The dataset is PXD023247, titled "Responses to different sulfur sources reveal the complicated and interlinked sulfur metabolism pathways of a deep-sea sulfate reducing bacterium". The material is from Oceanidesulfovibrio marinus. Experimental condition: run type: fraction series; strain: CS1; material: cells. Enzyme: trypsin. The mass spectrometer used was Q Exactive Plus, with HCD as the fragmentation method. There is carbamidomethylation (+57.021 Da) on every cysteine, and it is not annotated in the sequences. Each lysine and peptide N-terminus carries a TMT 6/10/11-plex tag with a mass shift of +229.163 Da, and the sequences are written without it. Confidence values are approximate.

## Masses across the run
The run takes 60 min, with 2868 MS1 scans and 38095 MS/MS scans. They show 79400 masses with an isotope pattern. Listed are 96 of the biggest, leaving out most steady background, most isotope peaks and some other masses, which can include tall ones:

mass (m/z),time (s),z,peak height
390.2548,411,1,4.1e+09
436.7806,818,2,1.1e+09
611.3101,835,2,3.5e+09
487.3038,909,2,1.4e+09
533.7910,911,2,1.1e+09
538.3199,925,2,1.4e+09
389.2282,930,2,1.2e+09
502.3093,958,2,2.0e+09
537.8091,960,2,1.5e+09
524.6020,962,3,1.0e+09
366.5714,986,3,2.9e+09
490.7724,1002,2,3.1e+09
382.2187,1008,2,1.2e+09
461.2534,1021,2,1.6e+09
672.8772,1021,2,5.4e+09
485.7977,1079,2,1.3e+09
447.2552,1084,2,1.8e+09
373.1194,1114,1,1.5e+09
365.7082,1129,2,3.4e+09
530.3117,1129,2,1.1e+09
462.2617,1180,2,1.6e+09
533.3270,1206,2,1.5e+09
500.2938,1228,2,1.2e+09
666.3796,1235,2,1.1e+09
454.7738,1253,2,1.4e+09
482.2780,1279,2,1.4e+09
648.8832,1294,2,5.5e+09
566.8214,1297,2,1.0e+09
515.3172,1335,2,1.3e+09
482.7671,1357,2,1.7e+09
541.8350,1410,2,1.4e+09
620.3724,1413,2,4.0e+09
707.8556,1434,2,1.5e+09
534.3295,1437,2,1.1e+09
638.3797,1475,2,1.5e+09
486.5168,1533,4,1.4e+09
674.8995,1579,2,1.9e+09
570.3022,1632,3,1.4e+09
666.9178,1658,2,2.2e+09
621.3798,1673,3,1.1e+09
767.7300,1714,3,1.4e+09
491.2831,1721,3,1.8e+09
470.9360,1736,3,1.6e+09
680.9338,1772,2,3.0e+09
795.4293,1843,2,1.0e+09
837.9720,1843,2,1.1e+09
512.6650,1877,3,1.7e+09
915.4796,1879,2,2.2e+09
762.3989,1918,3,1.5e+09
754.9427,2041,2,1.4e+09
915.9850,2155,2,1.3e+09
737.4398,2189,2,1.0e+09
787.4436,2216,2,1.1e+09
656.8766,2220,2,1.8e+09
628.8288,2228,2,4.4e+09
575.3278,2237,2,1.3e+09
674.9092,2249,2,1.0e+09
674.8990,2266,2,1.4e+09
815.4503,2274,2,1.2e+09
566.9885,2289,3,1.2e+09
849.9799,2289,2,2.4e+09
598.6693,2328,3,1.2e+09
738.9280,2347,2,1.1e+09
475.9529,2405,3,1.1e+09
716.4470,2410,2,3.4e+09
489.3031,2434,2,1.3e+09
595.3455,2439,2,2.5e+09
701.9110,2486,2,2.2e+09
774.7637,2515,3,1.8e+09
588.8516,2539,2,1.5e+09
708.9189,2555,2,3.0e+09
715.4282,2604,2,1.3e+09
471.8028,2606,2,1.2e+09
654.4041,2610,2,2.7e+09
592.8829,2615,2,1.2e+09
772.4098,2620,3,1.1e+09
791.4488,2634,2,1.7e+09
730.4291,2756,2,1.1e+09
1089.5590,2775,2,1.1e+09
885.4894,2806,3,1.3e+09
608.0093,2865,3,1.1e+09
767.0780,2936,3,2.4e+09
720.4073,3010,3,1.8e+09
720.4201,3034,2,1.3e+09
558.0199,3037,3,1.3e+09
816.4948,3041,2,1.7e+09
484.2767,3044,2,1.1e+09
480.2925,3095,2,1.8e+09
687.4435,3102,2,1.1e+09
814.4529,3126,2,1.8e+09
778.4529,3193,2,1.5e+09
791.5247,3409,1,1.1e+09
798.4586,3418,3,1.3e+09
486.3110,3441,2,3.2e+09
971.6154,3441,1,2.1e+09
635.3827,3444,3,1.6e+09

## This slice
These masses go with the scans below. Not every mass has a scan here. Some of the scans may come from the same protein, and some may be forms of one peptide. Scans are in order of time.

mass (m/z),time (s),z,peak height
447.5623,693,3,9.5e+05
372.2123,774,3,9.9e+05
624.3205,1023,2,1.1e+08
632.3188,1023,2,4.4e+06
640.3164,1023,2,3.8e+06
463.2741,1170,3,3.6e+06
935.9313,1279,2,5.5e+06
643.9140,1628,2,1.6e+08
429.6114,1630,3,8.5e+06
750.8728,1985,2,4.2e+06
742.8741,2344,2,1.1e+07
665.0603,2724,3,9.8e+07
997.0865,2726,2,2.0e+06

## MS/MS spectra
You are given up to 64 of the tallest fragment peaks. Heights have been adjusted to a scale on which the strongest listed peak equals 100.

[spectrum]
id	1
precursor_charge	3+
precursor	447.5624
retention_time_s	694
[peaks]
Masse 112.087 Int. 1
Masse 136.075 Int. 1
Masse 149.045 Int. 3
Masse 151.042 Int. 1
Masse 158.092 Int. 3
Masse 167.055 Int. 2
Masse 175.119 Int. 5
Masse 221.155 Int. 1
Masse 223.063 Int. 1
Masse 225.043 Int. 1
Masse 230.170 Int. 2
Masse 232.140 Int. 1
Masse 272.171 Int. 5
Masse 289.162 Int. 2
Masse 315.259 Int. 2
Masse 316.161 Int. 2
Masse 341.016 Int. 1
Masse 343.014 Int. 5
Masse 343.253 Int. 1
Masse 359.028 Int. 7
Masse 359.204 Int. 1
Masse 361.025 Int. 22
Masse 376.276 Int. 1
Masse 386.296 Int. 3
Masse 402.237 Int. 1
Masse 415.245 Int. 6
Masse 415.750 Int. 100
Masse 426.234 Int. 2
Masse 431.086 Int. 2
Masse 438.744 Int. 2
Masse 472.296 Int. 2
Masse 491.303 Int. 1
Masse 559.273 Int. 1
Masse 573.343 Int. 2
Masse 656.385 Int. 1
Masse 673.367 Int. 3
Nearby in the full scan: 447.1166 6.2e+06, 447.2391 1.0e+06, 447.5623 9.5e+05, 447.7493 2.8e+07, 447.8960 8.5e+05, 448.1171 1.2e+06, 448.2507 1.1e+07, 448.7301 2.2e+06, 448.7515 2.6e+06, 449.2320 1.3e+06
Fragment ions: nothing assigned
ID: none found

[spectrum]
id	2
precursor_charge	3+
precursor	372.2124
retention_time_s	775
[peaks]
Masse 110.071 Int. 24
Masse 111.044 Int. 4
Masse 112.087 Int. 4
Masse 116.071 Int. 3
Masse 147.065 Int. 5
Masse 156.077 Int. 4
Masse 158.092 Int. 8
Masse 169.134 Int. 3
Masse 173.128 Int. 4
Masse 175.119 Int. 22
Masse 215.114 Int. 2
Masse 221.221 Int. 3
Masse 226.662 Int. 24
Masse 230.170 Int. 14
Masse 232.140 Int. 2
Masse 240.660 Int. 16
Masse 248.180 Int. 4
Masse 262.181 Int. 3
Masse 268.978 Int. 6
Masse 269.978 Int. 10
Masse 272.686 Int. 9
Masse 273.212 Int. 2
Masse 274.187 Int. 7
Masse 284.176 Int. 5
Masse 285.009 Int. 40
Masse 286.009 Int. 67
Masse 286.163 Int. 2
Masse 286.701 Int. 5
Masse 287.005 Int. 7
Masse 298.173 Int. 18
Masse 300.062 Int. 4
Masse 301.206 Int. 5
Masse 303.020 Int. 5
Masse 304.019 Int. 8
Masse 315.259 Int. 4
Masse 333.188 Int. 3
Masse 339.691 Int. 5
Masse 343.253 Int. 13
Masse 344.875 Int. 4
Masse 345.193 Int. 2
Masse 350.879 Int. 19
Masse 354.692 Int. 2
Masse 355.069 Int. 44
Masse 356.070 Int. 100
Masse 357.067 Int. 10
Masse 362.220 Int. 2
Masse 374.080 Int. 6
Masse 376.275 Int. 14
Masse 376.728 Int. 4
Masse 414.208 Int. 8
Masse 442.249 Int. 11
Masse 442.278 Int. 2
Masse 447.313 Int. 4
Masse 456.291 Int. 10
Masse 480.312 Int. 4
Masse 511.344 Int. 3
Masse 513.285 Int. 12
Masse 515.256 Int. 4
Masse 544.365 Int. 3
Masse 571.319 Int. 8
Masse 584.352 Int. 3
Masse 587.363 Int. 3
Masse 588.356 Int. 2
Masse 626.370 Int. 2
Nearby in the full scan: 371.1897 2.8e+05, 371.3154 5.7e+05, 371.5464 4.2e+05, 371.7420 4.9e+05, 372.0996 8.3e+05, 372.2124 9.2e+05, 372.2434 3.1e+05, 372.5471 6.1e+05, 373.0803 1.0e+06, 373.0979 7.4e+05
Fragment ions: 110.071 is imm H; 112.087 is imm R-NH3; 158.092 is y1-NH3; 175.119 is y1; 230.170 is cleaved tag; 240.660 is b2²⁺; 274.187 is y2; 298.173 is b3²⁺; 315.259 is a1; 343.253 is b1; 350.879 is precursor-CH4SO³⁺; 456.291 is y4-CH4SO; 480.312 is b2; 571.319 is y5-CH4SO
ID: LHDM[Oxidation]VVR
Match confidence: 98%
Source protein: Pyridine nucleotide-disulfide oxidoreductase (DQK91_19245, A0A6P1ZDZ0)

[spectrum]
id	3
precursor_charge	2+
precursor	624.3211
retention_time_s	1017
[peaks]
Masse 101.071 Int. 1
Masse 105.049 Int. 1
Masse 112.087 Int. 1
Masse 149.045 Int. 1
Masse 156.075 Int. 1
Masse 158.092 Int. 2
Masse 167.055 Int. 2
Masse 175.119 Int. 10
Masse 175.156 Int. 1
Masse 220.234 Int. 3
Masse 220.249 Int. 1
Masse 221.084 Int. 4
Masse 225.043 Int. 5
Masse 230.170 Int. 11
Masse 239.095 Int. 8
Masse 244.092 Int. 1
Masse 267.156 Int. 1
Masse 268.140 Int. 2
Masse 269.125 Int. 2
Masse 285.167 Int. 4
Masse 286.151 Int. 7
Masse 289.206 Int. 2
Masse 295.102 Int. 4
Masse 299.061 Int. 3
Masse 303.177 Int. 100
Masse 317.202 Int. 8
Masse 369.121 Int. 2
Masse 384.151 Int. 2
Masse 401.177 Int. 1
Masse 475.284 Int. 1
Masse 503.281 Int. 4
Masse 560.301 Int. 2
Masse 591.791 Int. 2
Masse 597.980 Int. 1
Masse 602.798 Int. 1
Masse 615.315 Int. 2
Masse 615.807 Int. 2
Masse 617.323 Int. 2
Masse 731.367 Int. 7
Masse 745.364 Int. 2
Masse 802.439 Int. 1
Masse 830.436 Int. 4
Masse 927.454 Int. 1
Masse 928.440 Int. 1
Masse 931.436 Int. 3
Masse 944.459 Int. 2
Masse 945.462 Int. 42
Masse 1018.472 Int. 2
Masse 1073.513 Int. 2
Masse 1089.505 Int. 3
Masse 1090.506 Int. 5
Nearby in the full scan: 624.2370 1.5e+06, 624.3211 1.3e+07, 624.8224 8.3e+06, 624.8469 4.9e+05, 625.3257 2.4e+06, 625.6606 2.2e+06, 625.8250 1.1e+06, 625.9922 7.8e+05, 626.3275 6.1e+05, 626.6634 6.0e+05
Fragment ions: 101.071 is imm Q; 112.087 is imm R-NH3; 158.092 is y1-NH3; 175.119 is y1; 230.170 is cleaved tag; 244.092 is internal DQ; 285.167 is y2-H2O; 286.151 is y2-NH3; 289.206 is a1; 303.177 is y2; 317.202 is b1; 401.177 is y3-NH3; 475.284 is a2; 503.281 is b2; 560.301 is b3; 615.315 is precursor-H2O²⁺; 615.807 is precursor-NH3²⁺; 617.323 is b4; 731.367 is b5; 745.364 is y7; 802.439 is a6; 830.436 is b6; 927.454 is b7-H2O; 928.440 is b7-NH3; 931.436 is y8; 945.462 is b7; 1073.513 is b8
ID: SWGGNVDQR
Match confidence: 99%
Source protein: Fructose-bisphosphate aldolase (E8L03_15230, A0ABX6NHT3)

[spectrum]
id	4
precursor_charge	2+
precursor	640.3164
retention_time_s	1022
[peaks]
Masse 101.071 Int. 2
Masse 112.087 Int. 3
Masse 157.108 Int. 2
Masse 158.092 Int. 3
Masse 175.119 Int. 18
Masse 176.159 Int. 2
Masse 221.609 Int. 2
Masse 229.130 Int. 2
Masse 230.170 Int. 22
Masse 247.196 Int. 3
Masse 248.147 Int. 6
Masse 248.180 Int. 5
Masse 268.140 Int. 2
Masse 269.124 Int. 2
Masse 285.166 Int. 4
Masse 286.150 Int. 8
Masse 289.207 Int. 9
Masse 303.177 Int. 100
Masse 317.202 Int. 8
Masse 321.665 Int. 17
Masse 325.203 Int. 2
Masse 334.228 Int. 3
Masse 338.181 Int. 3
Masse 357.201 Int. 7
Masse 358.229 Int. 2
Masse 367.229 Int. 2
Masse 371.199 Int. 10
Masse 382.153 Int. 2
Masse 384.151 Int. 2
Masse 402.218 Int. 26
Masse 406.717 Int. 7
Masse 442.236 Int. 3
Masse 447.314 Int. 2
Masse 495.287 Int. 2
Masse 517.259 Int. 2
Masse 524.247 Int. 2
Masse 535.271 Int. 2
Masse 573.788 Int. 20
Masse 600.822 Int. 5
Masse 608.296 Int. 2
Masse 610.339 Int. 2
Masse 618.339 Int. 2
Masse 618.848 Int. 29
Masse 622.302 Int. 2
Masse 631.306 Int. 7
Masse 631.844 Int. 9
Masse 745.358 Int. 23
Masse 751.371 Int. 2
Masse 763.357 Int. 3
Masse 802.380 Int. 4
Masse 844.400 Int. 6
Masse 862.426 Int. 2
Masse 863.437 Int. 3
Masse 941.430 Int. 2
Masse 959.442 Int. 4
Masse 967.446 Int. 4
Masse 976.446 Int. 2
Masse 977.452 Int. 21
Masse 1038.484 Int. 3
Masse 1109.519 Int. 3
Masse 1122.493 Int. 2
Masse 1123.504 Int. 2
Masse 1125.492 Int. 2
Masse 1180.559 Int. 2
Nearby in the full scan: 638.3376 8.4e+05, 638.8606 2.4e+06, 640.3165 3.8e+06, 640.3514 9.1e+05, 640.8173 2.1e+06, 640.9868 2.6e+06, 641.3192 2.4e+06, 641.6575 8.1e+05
Compared with scan 3, the neutral mass is about 31.99 Da heavier. The peaks in common include that scan's b1, y1, y2 and y7. Shifted by that mass: that scan's b2 to 535.271, b5 to 763.357, b6 to 862.426, b7 to 977.452.
Fragment ions: 101.071 is imm Q; 112.087 is imm R-NH3; 157.108 is y1-H2O; 158.092 is y1-NH3; 175.119 is y1; 230.170 is cleaved tag; 285.166 is y2-H2O; 286.150 is y2-NH3; 289.207 is a1; 303.177 is y2; 317.202 is b1; 517.259 is b2-H2O; 535.271 is b2; 745.358 is y7; 763.357 is b5; 862.426 is b6; 959.442 is b7-H2O; 977.452 is b7
ID: SW[Dioxidation]GGNVDQR
Match confidence: 90%
Source protein: Fructose-bisphosphate aldolase (E8L03_15230, A0ABX6NHT3)

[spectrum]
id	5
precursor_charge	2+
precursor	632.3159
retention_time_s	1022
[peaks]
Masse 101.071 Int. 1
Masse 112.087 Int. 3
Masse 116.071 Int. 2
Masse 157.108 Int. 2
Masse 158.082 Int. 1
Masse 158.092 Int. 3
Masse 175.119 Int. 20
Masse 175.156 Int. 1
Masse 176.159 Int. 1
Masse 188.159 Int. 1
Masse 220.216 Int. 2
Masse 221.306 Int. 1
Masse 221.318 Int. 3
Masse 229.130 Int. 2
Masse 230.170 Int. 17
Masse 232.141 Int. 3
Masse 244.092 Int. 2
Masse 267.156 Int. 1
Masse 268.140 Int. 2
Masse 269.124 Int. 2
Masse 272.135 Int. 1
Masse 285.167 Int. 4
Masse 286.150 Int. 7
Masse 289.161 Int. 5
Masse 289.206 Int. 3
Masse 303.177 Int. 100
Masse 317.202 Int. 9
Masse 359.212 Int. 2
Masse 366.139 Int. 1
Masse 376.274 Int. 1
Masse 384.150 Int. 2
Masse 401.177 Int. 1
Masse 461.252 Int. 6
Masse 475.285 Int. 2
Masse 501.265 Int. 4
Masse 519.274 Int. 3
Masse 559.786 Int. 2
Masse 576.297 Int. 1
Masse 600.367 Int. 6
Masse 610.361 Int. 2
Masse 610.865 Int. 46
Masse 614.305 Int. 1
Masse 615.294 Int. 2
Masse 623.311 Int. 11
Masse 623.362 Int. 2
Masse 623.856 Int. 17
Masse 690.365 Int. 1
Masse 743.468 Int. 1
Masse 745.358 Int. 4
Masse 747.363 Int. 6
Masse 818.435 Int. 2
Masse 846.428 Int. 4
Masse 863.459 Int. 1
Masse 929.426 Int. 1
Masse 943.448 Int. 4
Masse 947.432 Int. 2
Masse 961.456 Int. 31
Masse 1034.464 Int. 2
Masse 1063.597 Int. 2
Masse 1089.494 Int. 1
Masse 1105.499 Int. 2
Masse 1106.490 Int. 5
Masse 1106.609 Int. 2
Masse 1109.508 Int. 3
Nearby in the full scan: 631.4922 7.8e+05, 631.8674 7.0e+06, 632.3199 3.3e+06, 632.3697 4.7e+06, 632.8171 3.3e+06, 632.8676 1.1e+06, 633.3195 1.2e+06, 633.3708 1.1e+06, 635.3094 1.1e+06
Compared with scan 3, this peptide measures about 15.99 Da heavier. Shared peaks include that scan's b1, y1, y2 and y7. Moved by the same mass: that scan's b2 to 519.274, b3 to 576.297, b5 to 747.363, b6 to 846.428, b7 to 961.456.
Fragment ions: 101.071 is imm Q; 112.087 is imm R-NH3; 157.108 is y1-H2O; 158.092 is y1-NH3; 175.119 is y1; 230.170 is cleaved tag; 244.092 is internal DQ; 285.167 is y2-H2O; 286.150 is y2-NH3; 289.206 is a1; 303.177 is y2; 317.202 is b1; 401.177 is y3-NH3; 501.265 is b2-H2O; 519.274 is b2; 576.297 is b3; 623.311 is precursor-H2O²⁺; 745.358 is y7; 747.363 is b5; 818.435 is a6; 846.428 is b6; 929.426 is y8-H2O; 943.448 is b7-H2O; 947.432 is y8; 961.456 is b7
ID: SW[Oxidation]GGNVDQR
Match confidence: 90%
Source protein: Fructose-bisphosphate aldolase (E8L03_15230, A0ABX6NHT3)

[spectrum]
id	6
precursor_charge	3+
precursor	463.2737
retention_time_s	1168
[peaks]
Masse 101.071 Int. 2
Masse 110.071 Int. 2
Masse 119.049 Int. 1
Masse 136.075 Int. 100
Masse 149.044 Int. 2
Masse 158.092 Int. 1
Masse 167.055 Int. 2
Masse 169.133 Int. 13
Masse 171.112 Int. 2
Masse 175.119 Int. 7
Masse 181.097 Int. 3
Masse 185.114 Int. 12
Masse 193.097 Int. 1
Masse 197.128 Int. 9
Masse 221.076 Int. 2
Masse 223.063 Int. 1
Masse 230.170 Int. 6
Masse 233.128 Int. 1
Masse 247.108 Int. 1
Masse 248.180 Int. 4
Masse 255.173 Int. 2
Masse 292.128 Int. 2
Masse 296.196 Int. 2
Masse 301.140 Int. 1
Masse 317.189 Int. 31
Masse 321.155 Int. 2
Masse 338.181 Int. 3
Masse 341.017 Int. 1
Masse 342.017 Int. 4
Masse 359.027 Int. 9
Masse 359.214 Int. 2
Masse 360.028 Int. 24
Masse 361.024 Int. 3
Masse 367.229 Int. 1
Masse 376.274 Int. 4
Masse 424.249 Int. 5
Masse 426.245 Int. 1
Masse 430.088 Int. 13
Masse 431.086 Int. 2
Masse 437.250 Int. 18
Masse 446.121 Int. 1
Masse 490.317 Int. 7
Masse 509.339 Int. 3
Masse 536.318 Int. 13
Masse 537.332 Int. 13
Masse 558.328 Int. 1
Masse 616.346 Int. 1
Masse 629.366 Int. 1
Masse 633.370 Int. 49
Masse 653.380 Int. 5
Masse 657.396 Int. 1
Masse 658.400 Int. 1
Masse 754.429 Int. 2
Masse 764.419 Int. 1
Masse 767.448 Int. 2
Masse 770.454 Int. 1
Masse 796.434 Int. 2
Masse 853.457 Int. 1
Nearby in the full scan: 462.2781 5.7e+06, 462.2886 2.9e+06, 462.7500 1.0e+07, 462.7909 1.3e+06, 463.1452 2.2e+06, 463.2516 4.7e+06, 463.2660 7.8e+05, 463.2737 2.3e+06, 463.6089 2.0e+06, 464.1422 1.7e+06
Fragment ions: 110.071 is imm H; 136.075 is imm Y; 230.170 is cleaved tag; 359.214 is b5-H2O²⁺; 367.229 is b1; 376.274 is y1; 424.249 is b2; 426.245 is y5²⁺; 490.317 is y2; 509.339 is a3; 537.332 is b3; 653.380 is y3; 754.429 is y4
ID: HGLPTYNK
Match confidence: 99%
Source protein: Fructose-bisphosphate aldolase (E8L03_15230, A0ABX6NHT3)

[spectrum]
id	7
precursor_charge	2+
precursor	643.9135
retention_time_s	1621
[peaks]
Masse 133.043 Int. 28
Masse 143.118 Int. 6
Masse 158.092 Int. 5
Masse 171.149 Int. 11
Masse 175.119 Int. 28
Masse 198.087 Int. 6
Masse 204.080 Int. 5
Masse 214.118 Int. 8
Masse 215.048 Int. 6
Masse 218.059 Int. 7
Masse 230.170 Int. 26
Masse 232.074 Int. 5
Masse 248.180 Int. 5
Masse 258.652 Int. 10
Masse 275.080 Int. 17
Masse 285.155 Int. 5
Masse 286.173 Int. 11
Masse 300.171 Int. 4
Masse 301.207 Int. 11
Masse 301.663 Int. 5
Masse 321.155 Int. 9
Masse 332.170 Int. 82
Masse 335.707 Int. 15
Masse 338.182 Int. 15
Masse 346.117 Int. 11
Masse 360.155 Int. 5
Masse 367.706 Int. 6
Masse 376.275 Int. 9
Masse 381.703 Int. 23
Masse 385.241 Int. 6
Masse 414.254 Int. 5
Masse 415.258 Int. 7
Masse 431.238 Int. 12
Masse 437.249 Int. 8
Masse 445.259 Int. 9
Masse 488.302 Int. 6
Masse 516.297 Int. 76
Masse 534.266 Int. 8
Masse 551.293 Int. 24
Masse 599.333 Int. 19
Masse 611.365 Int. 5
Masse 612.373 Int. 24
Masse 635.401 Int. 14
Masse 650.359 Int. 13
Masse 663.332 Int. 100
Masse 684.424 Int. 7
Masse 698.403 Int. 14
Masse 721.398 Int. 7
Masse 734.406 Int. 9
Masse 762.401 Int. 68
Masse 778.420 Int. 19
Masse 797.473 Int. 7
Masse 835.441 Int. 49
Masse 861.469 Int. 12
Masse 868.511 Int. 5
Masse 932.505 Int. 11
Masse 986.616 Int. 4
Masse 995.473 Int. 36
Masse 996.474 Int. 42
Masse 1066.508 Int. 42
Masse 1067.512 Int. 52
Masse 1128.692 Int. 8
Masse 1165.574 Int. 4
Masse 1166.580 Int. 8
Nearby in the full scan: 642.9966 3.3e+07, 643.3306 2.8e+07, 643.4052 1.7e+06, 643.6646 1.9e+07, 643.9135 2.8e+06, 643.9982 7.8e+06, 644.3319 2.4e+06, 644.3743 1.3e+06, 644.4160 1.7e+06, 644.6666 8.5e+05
Fragment ions: 230.170 is cleaved tag; 301.207 is b1; 376.275 is y1; 635.401 is precursor-NH3²⁺; 684.424 is b5; 986.616 is y7
ID: AQGVVLNK
Match confidence: 90%
Source protein: Fructose-bisphosphate aldolase (E8L03_15230, A0ABX6NHT3)

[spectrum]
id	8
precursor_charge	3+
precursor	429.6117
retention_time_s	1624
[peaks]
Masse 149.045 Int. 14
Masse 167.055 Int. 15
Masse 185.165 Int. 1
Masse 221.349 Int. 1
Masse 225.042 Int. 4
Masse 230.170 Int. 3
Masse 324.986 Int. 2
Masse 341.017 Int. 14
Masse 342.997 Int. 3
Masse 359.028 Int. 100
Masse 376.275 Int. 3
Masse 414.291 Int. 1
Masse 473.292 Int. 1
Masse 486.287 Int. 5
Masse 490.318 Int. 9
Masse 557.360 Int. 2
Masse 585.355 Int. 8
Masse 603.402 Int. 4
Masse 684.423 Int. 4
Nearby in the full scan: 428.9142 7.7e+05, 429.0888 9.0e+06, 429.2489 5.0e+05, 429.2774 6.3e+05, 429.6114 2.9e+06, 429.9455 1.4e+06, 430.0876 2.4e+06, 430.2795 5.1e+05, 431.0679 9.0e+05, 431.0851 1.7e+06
Fragment ions: 230.170 is cleaved tag; 376.275 is y1; 473.292 is y2-NH3; 486.287 is b3; 490.318 is y2; 557.360 is a4; 585.355 is b4; 603.402 is y3; 684.423 is b5
ID: AQGVVLNK
Match confidence: 99%
Source protein: Fructose-bisphosphate aldolase (E8L03_15230, A0ABX6NHT3)

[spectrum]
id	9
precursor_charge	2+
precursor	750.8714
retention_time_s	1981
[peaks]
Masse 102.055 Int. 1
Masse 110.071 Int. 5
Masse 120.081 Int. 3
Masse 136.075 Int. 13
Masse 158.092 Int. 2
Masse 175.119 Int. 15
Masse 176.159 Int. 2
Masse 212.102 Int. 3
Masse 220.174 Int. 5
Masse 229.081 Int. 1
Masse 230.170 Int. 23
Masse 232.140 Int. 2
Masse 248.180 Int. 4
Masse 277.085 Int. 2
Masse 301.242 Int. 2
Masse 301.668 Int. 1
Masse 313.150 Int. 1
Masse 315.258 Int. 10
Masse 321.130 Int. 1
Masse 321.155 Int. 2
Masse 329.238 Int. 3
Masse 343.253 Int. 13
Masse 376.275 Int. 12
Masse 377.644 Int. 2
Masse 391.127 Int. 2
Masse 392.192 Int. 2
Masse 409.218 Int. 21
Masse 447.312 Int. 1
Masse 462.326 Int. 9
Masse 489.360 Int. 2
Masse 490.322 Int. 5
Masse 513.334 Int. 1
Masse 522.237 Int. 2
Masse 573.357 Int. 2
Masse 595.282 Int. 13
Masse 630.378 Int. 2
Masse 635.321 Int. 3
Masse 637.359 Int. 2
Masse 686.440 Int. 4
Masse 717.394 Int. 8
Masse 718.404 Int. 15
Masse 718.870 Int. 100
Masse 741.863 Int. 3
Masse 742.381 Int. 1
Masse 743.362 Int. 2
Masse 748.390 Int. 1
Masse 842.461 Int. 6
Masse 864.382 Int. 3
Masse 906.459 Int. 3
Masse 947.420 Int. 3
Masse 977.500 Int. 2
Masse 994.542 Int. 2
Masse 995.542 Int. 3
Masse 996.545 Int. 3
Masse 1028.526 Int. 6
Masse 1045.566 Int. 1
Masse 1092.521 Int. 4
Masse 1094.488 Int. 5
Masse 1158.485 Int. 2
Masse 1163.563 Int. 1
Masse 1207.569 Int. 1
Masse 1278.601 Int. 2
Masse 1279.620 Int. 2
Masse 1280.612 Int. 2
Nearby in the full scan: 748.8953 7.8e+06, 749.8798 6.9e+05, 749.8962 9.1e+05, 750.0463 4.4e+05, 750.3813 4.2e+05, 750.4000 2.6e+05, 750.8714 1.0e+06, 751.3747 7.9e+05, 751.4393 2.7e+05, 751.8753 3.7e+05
Fragment ions: 120.081 is imm F; 136.075 is imm Y; 158.092 is y1-NH3; 175.119 is y1; 230.170 is cleaved tag; 315.258 is a1; 321.155 is y2-NH3; 343.253 is b1; 392.192 is y3-NH3; 409.218 is y3; 462.326 is a2; 490.322 is b2; 573.357 is b3-CH4SO; 595.282 is y5; 630.378 is b4-CH4SO; 637.359 is b3; 718.870 is precursor-CH4SO²⁺; 741.863 is precursor-H2O²⁺; 842.461 is b6-CH4SO; 864.382 is y8; 906.459 is b6; 947.420 is y9-CH4SO; 977.500 is b7; 1028.526 is b8-CH4SO; 1092.521 is b8; 1094.488 is y10-CH4SO; 1158.485 is y10; 1163.563 is b9
ID: IFM[Oxidation]GPDADAYR
Match confidence: 99%
Source protein: Ribosomal RNA large subunit methyltransferase E (rlmE, A0A6P1ZIQ4)

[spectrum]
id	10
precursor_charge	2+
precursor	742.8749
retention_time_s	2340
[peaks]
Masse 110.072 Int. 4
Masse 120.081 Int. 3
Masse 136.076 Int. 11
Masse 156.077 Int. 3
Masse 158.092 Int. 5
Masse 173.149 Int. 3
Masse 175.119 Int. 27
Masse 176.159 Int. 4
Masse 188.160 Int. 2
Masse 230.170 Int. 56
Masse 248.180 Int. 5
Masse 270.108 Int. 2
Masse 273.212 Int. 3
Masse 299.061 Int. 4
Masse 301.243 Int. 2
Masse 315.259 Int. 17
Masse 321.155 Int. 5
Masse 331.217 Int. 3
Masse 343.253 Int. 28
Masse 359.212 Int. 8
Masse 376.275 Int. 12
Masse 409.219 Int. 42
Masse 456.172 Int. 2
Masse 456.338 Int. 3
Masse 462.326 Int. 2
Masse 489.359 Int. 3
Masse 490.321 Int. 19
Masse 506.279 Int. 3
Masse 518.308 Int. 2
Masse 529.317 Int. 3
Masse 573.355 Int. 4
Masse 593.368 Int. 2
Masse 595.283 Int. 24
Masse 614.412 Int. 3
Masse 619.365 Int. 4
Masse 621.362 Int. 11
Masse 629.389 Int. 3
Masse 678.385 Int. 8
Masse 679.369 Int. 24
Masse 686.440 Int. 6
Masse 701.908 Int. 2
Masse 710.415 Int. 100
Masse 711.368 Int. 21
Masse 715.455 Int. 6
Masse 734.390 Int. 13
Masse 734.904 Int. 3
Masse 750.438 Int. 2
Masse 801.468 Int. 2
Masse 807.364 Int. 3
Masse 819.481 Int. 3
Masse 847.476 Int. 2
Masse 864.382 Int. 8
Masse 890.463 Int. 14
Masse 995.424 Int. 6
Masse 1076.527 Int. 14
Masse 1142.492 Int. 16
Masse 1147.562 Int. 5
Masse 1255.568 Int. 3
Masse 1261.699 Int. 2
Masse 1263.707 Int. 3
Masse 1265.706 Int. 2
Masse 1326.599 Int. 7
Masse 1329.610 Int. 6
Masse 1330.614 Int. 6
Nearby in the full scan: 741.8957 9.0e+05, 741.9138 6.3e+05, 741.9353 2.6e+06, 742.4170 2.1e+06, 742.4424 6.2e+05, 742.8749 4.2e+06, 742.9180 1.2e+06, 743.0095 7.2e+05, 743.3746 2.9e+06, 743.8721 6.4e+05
Compared with scan 9, this peptide measures about 15.99 Da lighter. Shared peaks include scan 9's b1, b2, y1, y3, y5 and y8. Shifted by that mass: that scan's b3 to 621.362, b6 to 890.463, b8 to 1076.527, b9 to 1147.562, y10 to 1142.492.
Fragment ions: 120.081 is imm F; 136.076 is imm Y; 158.092 is y1-NH3; 175.119 is y1; 230.170 is cleaved tag; 270.108 is internal GPD; 315.259 is a1; 321.155 is y2-NH3; 343.253 is b1; 409.219 is y3; 462.326 is a2; 490.321 is b2; 593.368 is a3; 595.283 is y5; 621.362 is b3; 678.385 is b4; 807.364 is y7; 864.382 is y8; 890.463 is b6; 995.424 is y9; 1076.527 is b8; 1142.492 is y10; 1147.562 is b9
ID: IFMGPDADAYR
Match confidence: 99%
Source protein: Ribosomal RNA large subunit methyltransferase E (rlmE, A0A6P1ZIQ4)
Probably mixed in: EFLDIM[Oxidation]NK (2+), giving 376.275 is y1; 506.279 is b2; 619.365 is b3; 734.390 is b4; 750.438 is y4; 847.476 is b5

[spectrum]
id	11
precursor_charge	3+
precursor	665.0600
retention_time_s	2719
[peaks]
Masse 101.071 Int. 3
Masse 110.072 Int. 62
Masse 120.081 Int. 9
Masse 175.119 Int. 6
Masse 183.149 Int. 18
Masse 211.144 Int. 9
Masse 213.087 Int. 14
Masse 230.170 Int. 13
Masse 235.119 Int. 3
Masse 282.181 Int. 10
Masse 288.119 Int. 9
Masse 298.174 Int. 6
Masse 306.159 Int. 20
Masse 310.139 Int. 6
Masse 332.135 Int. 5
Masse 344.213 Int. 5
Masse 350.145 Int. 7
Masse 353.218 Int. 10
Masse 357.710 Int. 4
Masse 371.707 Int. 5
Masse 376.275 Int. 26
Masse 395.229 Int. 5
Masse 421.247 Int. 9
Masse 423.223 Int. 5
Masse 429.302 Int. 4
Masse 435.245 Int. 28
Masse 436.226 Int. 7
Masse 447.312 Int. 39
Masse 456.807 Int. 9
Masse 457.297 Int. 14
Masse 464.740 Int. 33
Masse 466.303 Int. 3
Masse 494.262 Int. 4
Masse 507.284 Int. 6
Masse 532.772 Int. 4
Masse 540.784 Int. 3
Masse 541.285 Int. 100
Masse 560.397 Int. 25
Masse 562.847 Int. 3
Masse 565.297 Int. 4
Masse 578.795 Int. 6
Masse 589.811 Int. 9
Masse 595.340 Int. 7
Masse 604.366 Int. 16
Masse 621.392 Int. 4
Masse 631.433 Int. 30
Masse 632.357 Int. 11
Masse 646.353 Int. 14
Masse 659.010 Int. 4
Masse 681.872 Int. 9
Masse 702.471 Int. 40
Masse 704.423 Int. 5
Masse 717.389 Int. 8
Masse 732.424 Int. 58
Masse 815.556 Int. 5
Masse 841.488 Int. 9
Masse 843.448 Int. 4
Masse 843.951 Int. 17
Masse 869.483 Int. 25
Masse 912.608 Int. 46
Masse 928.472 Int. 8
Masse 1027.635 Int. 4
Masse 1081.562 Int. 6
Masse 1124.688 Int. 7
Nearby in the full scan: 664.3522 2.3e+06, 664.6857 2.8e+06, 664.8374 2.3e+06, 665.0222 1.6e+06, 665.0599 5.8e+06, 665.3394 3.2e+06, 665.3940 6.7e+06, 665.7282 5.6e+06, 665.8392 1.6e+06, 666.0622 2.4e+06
Fragment ions: 101.071 is imm Q; 110.072 is imm H; 120.081 is imm F; 183.149 is internal PI-CO; 211.144 is internal PI; 213.087 is internal PD; 230.170 is cleaved tag; 235.119 is internal HP; 282.181 is internal PIA; 310.139 is internal PDP; 344.213 is b1; 350.145 is internal HPD; 353.218 is internal PIAA; 376.275 is y1; 423.223 is internal PDPI; 429.302 is a2; 435.245 is b5²⁺; 447.312 is y2; 456.807 is y7²⁺; 457.297 is b2; 466.303 is internal PIAAL; 494.262 is internal PDPIA; 532.772 is b7-NH3²⁺; 541.285 is b7²⁺; 560.397 is y3; 562.847 is y9²⁺; 565.297 is internal PDPIAA; 589.811 is b8²⁺; 604.366 is b3; 631.433 is y4; 646.353 is b9²⁺; 681.872 is b10²⁺; 702.471 is y5; 717.389 is b11²⁺; 732.424 is b4; 815.556 is y6; 841.488 is a5; 869.483 is b5; 912.608 is y7; 1027.635 is y8; 1081.562 is b7; 1124.688 is y9
ID: NIFQHPDPIAALAK
Match confidence: 99%
Source protein: Fructose-bisphosphate aldolase (E8L03_15230, A0ABX6NHT3)

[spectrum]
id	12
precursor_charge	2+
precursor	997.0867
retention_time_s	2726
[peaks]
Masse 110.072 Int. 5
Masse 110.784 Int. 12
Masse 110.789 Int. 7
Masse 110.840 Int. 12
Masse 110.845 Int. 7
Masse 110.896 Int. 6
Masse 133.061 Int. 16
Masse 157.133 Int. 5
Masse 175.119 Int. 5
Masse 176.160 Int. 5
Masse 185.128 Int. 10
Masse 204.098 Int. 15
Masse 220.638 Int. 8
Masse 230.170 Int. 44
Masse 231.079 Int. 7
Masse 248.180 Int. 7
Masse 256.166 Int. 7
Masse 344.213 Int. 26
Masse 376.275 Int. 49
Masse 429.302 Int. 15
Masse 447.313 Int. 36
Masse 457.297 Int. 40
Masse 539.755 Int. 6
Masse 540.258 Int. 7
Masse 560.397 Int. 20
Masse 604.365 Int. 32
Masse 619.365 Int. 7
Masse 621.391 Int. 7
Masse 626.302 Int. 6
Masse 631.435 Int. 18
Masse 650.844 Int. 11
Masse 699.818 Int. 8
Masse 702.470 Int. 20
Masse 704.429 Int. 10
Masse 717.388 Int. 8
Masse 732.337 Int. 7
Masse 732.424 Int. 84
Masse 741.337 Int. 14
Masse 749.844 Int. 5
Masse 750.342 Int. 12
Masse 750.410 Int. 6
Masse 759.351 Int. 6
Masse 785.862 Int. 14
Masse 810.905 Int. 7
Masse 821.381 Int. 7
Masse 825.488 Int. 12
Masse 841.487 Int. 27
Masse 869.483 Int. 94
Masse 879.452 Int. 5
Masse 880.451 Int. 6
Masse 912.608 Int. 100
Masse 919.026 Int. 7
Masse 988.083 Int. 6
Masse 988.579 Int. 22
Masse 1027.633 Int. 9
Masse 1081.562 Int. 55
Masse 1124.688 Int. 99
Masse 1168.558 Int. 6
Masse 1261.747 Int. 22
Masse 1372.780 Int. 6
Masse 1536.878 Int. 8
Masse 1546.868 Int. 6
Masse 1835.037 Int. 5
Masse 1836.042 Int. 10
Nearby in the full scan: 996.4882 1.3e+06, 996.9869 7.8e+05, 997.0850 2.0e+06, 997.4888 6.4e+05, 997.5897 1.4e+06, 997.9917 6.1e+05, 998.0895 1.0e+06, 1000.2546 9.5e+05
Same neutral mass as scan 11, at another charge and at about the same time. Shared peaks include that scan's y1, y2, y3, y4, y5, y7, y8 and y9.
Fragment ions: 110.072 is imm H; 157.133 is internal IA-CO; 185.128 is internal IA; 230.170 is cleaved tag; 256.166 is internal IAA; 344.213 is b1; 376.275 is y1; 429.302 is a2; 447.313 is y2; 457.297 is b2; 560.397 is y3; 604.365 is b3; 631.435 is y4; 702.470 is y5; 704.429 is a4; 717.388 is b11²⁺; 732.424 is b4; 825.488 is y13²⁺; 841.487 is a5; 869.483 is b5; 912.608 is y7; 988.083 is precursor-H2O²⁺; 988.579 is precursor-NH3²⁺; 1027.633 is y8; 1081.562 is b7; 1124.688 is y9; 1261.747 is y10; 1372.780 is y11-NH3; 1536.878 is y12; 1546.868 is b12
ID: NIFQHPDPIAALAK
Match confidence: 99%
Source protein: Fructose-bisphosphate aldolase (E8L03_15230, A0ABX6NHT3)

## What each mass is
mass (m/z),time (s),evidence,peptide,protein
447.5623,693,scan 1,unknown,-
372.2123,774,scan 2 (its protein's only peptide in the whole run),LHDM[Oxidation]VVR,Pyridine nucleotide-disulfide oxidoreductase (A0A6P1ZDZ0) (rests on one peptide)
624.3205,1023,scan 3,SWGGNVDQR,Fructose-bisphosphate aldolase (A0ABX6NHT3)
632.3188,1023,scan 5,SW[Oxidation]GGNVDQR,Fructose-bisphosphate aldolase (A0ABX6NHT3)
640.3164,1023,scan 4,SW[Dioxidation]GGNVDQR,Fructose-bisphosphate aldolase (A0ABX6NHT3)
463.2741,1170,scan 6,HGLPTYNK,Fructose-bisphosphate aldolase (A0ABX6NHT3)
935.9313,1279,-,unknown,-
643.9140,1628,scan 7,AQGVVLNK,Fructose-bisphosphate aldolase (A0ABX6NHT3)
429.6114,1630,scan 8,AQGVVLNK,Fructose-bisphosphate aldolase (A0ABX6NHT3)
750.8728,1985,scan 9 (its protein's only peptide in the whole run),IFM[Oxidation]GPDADAYR,rlmE (rests on one peptide)
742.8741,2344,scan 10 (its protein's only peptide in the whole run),IFMGPDADAYR,rlmE (rests on one peptide)
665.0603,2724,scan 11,NIFQHPDPIAALAK,Fructose-bisphosphate aldolase (A0ABX6NHT3)
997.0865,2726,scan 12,NIFQHPDPIAALAK,Fructose-bisphosphate aldolase (A0ABX6NHT3)

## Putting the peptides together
- Scans 3, 4, 5, 6, 7, 8, 11 and 12: 4 peptides of Fructose-bisphosphate aldolase (E8L03_15230, A0ABX6NHT3). These scans cover residues 51-58, 63-71, 84-91 and 231-244 of its 253 residues.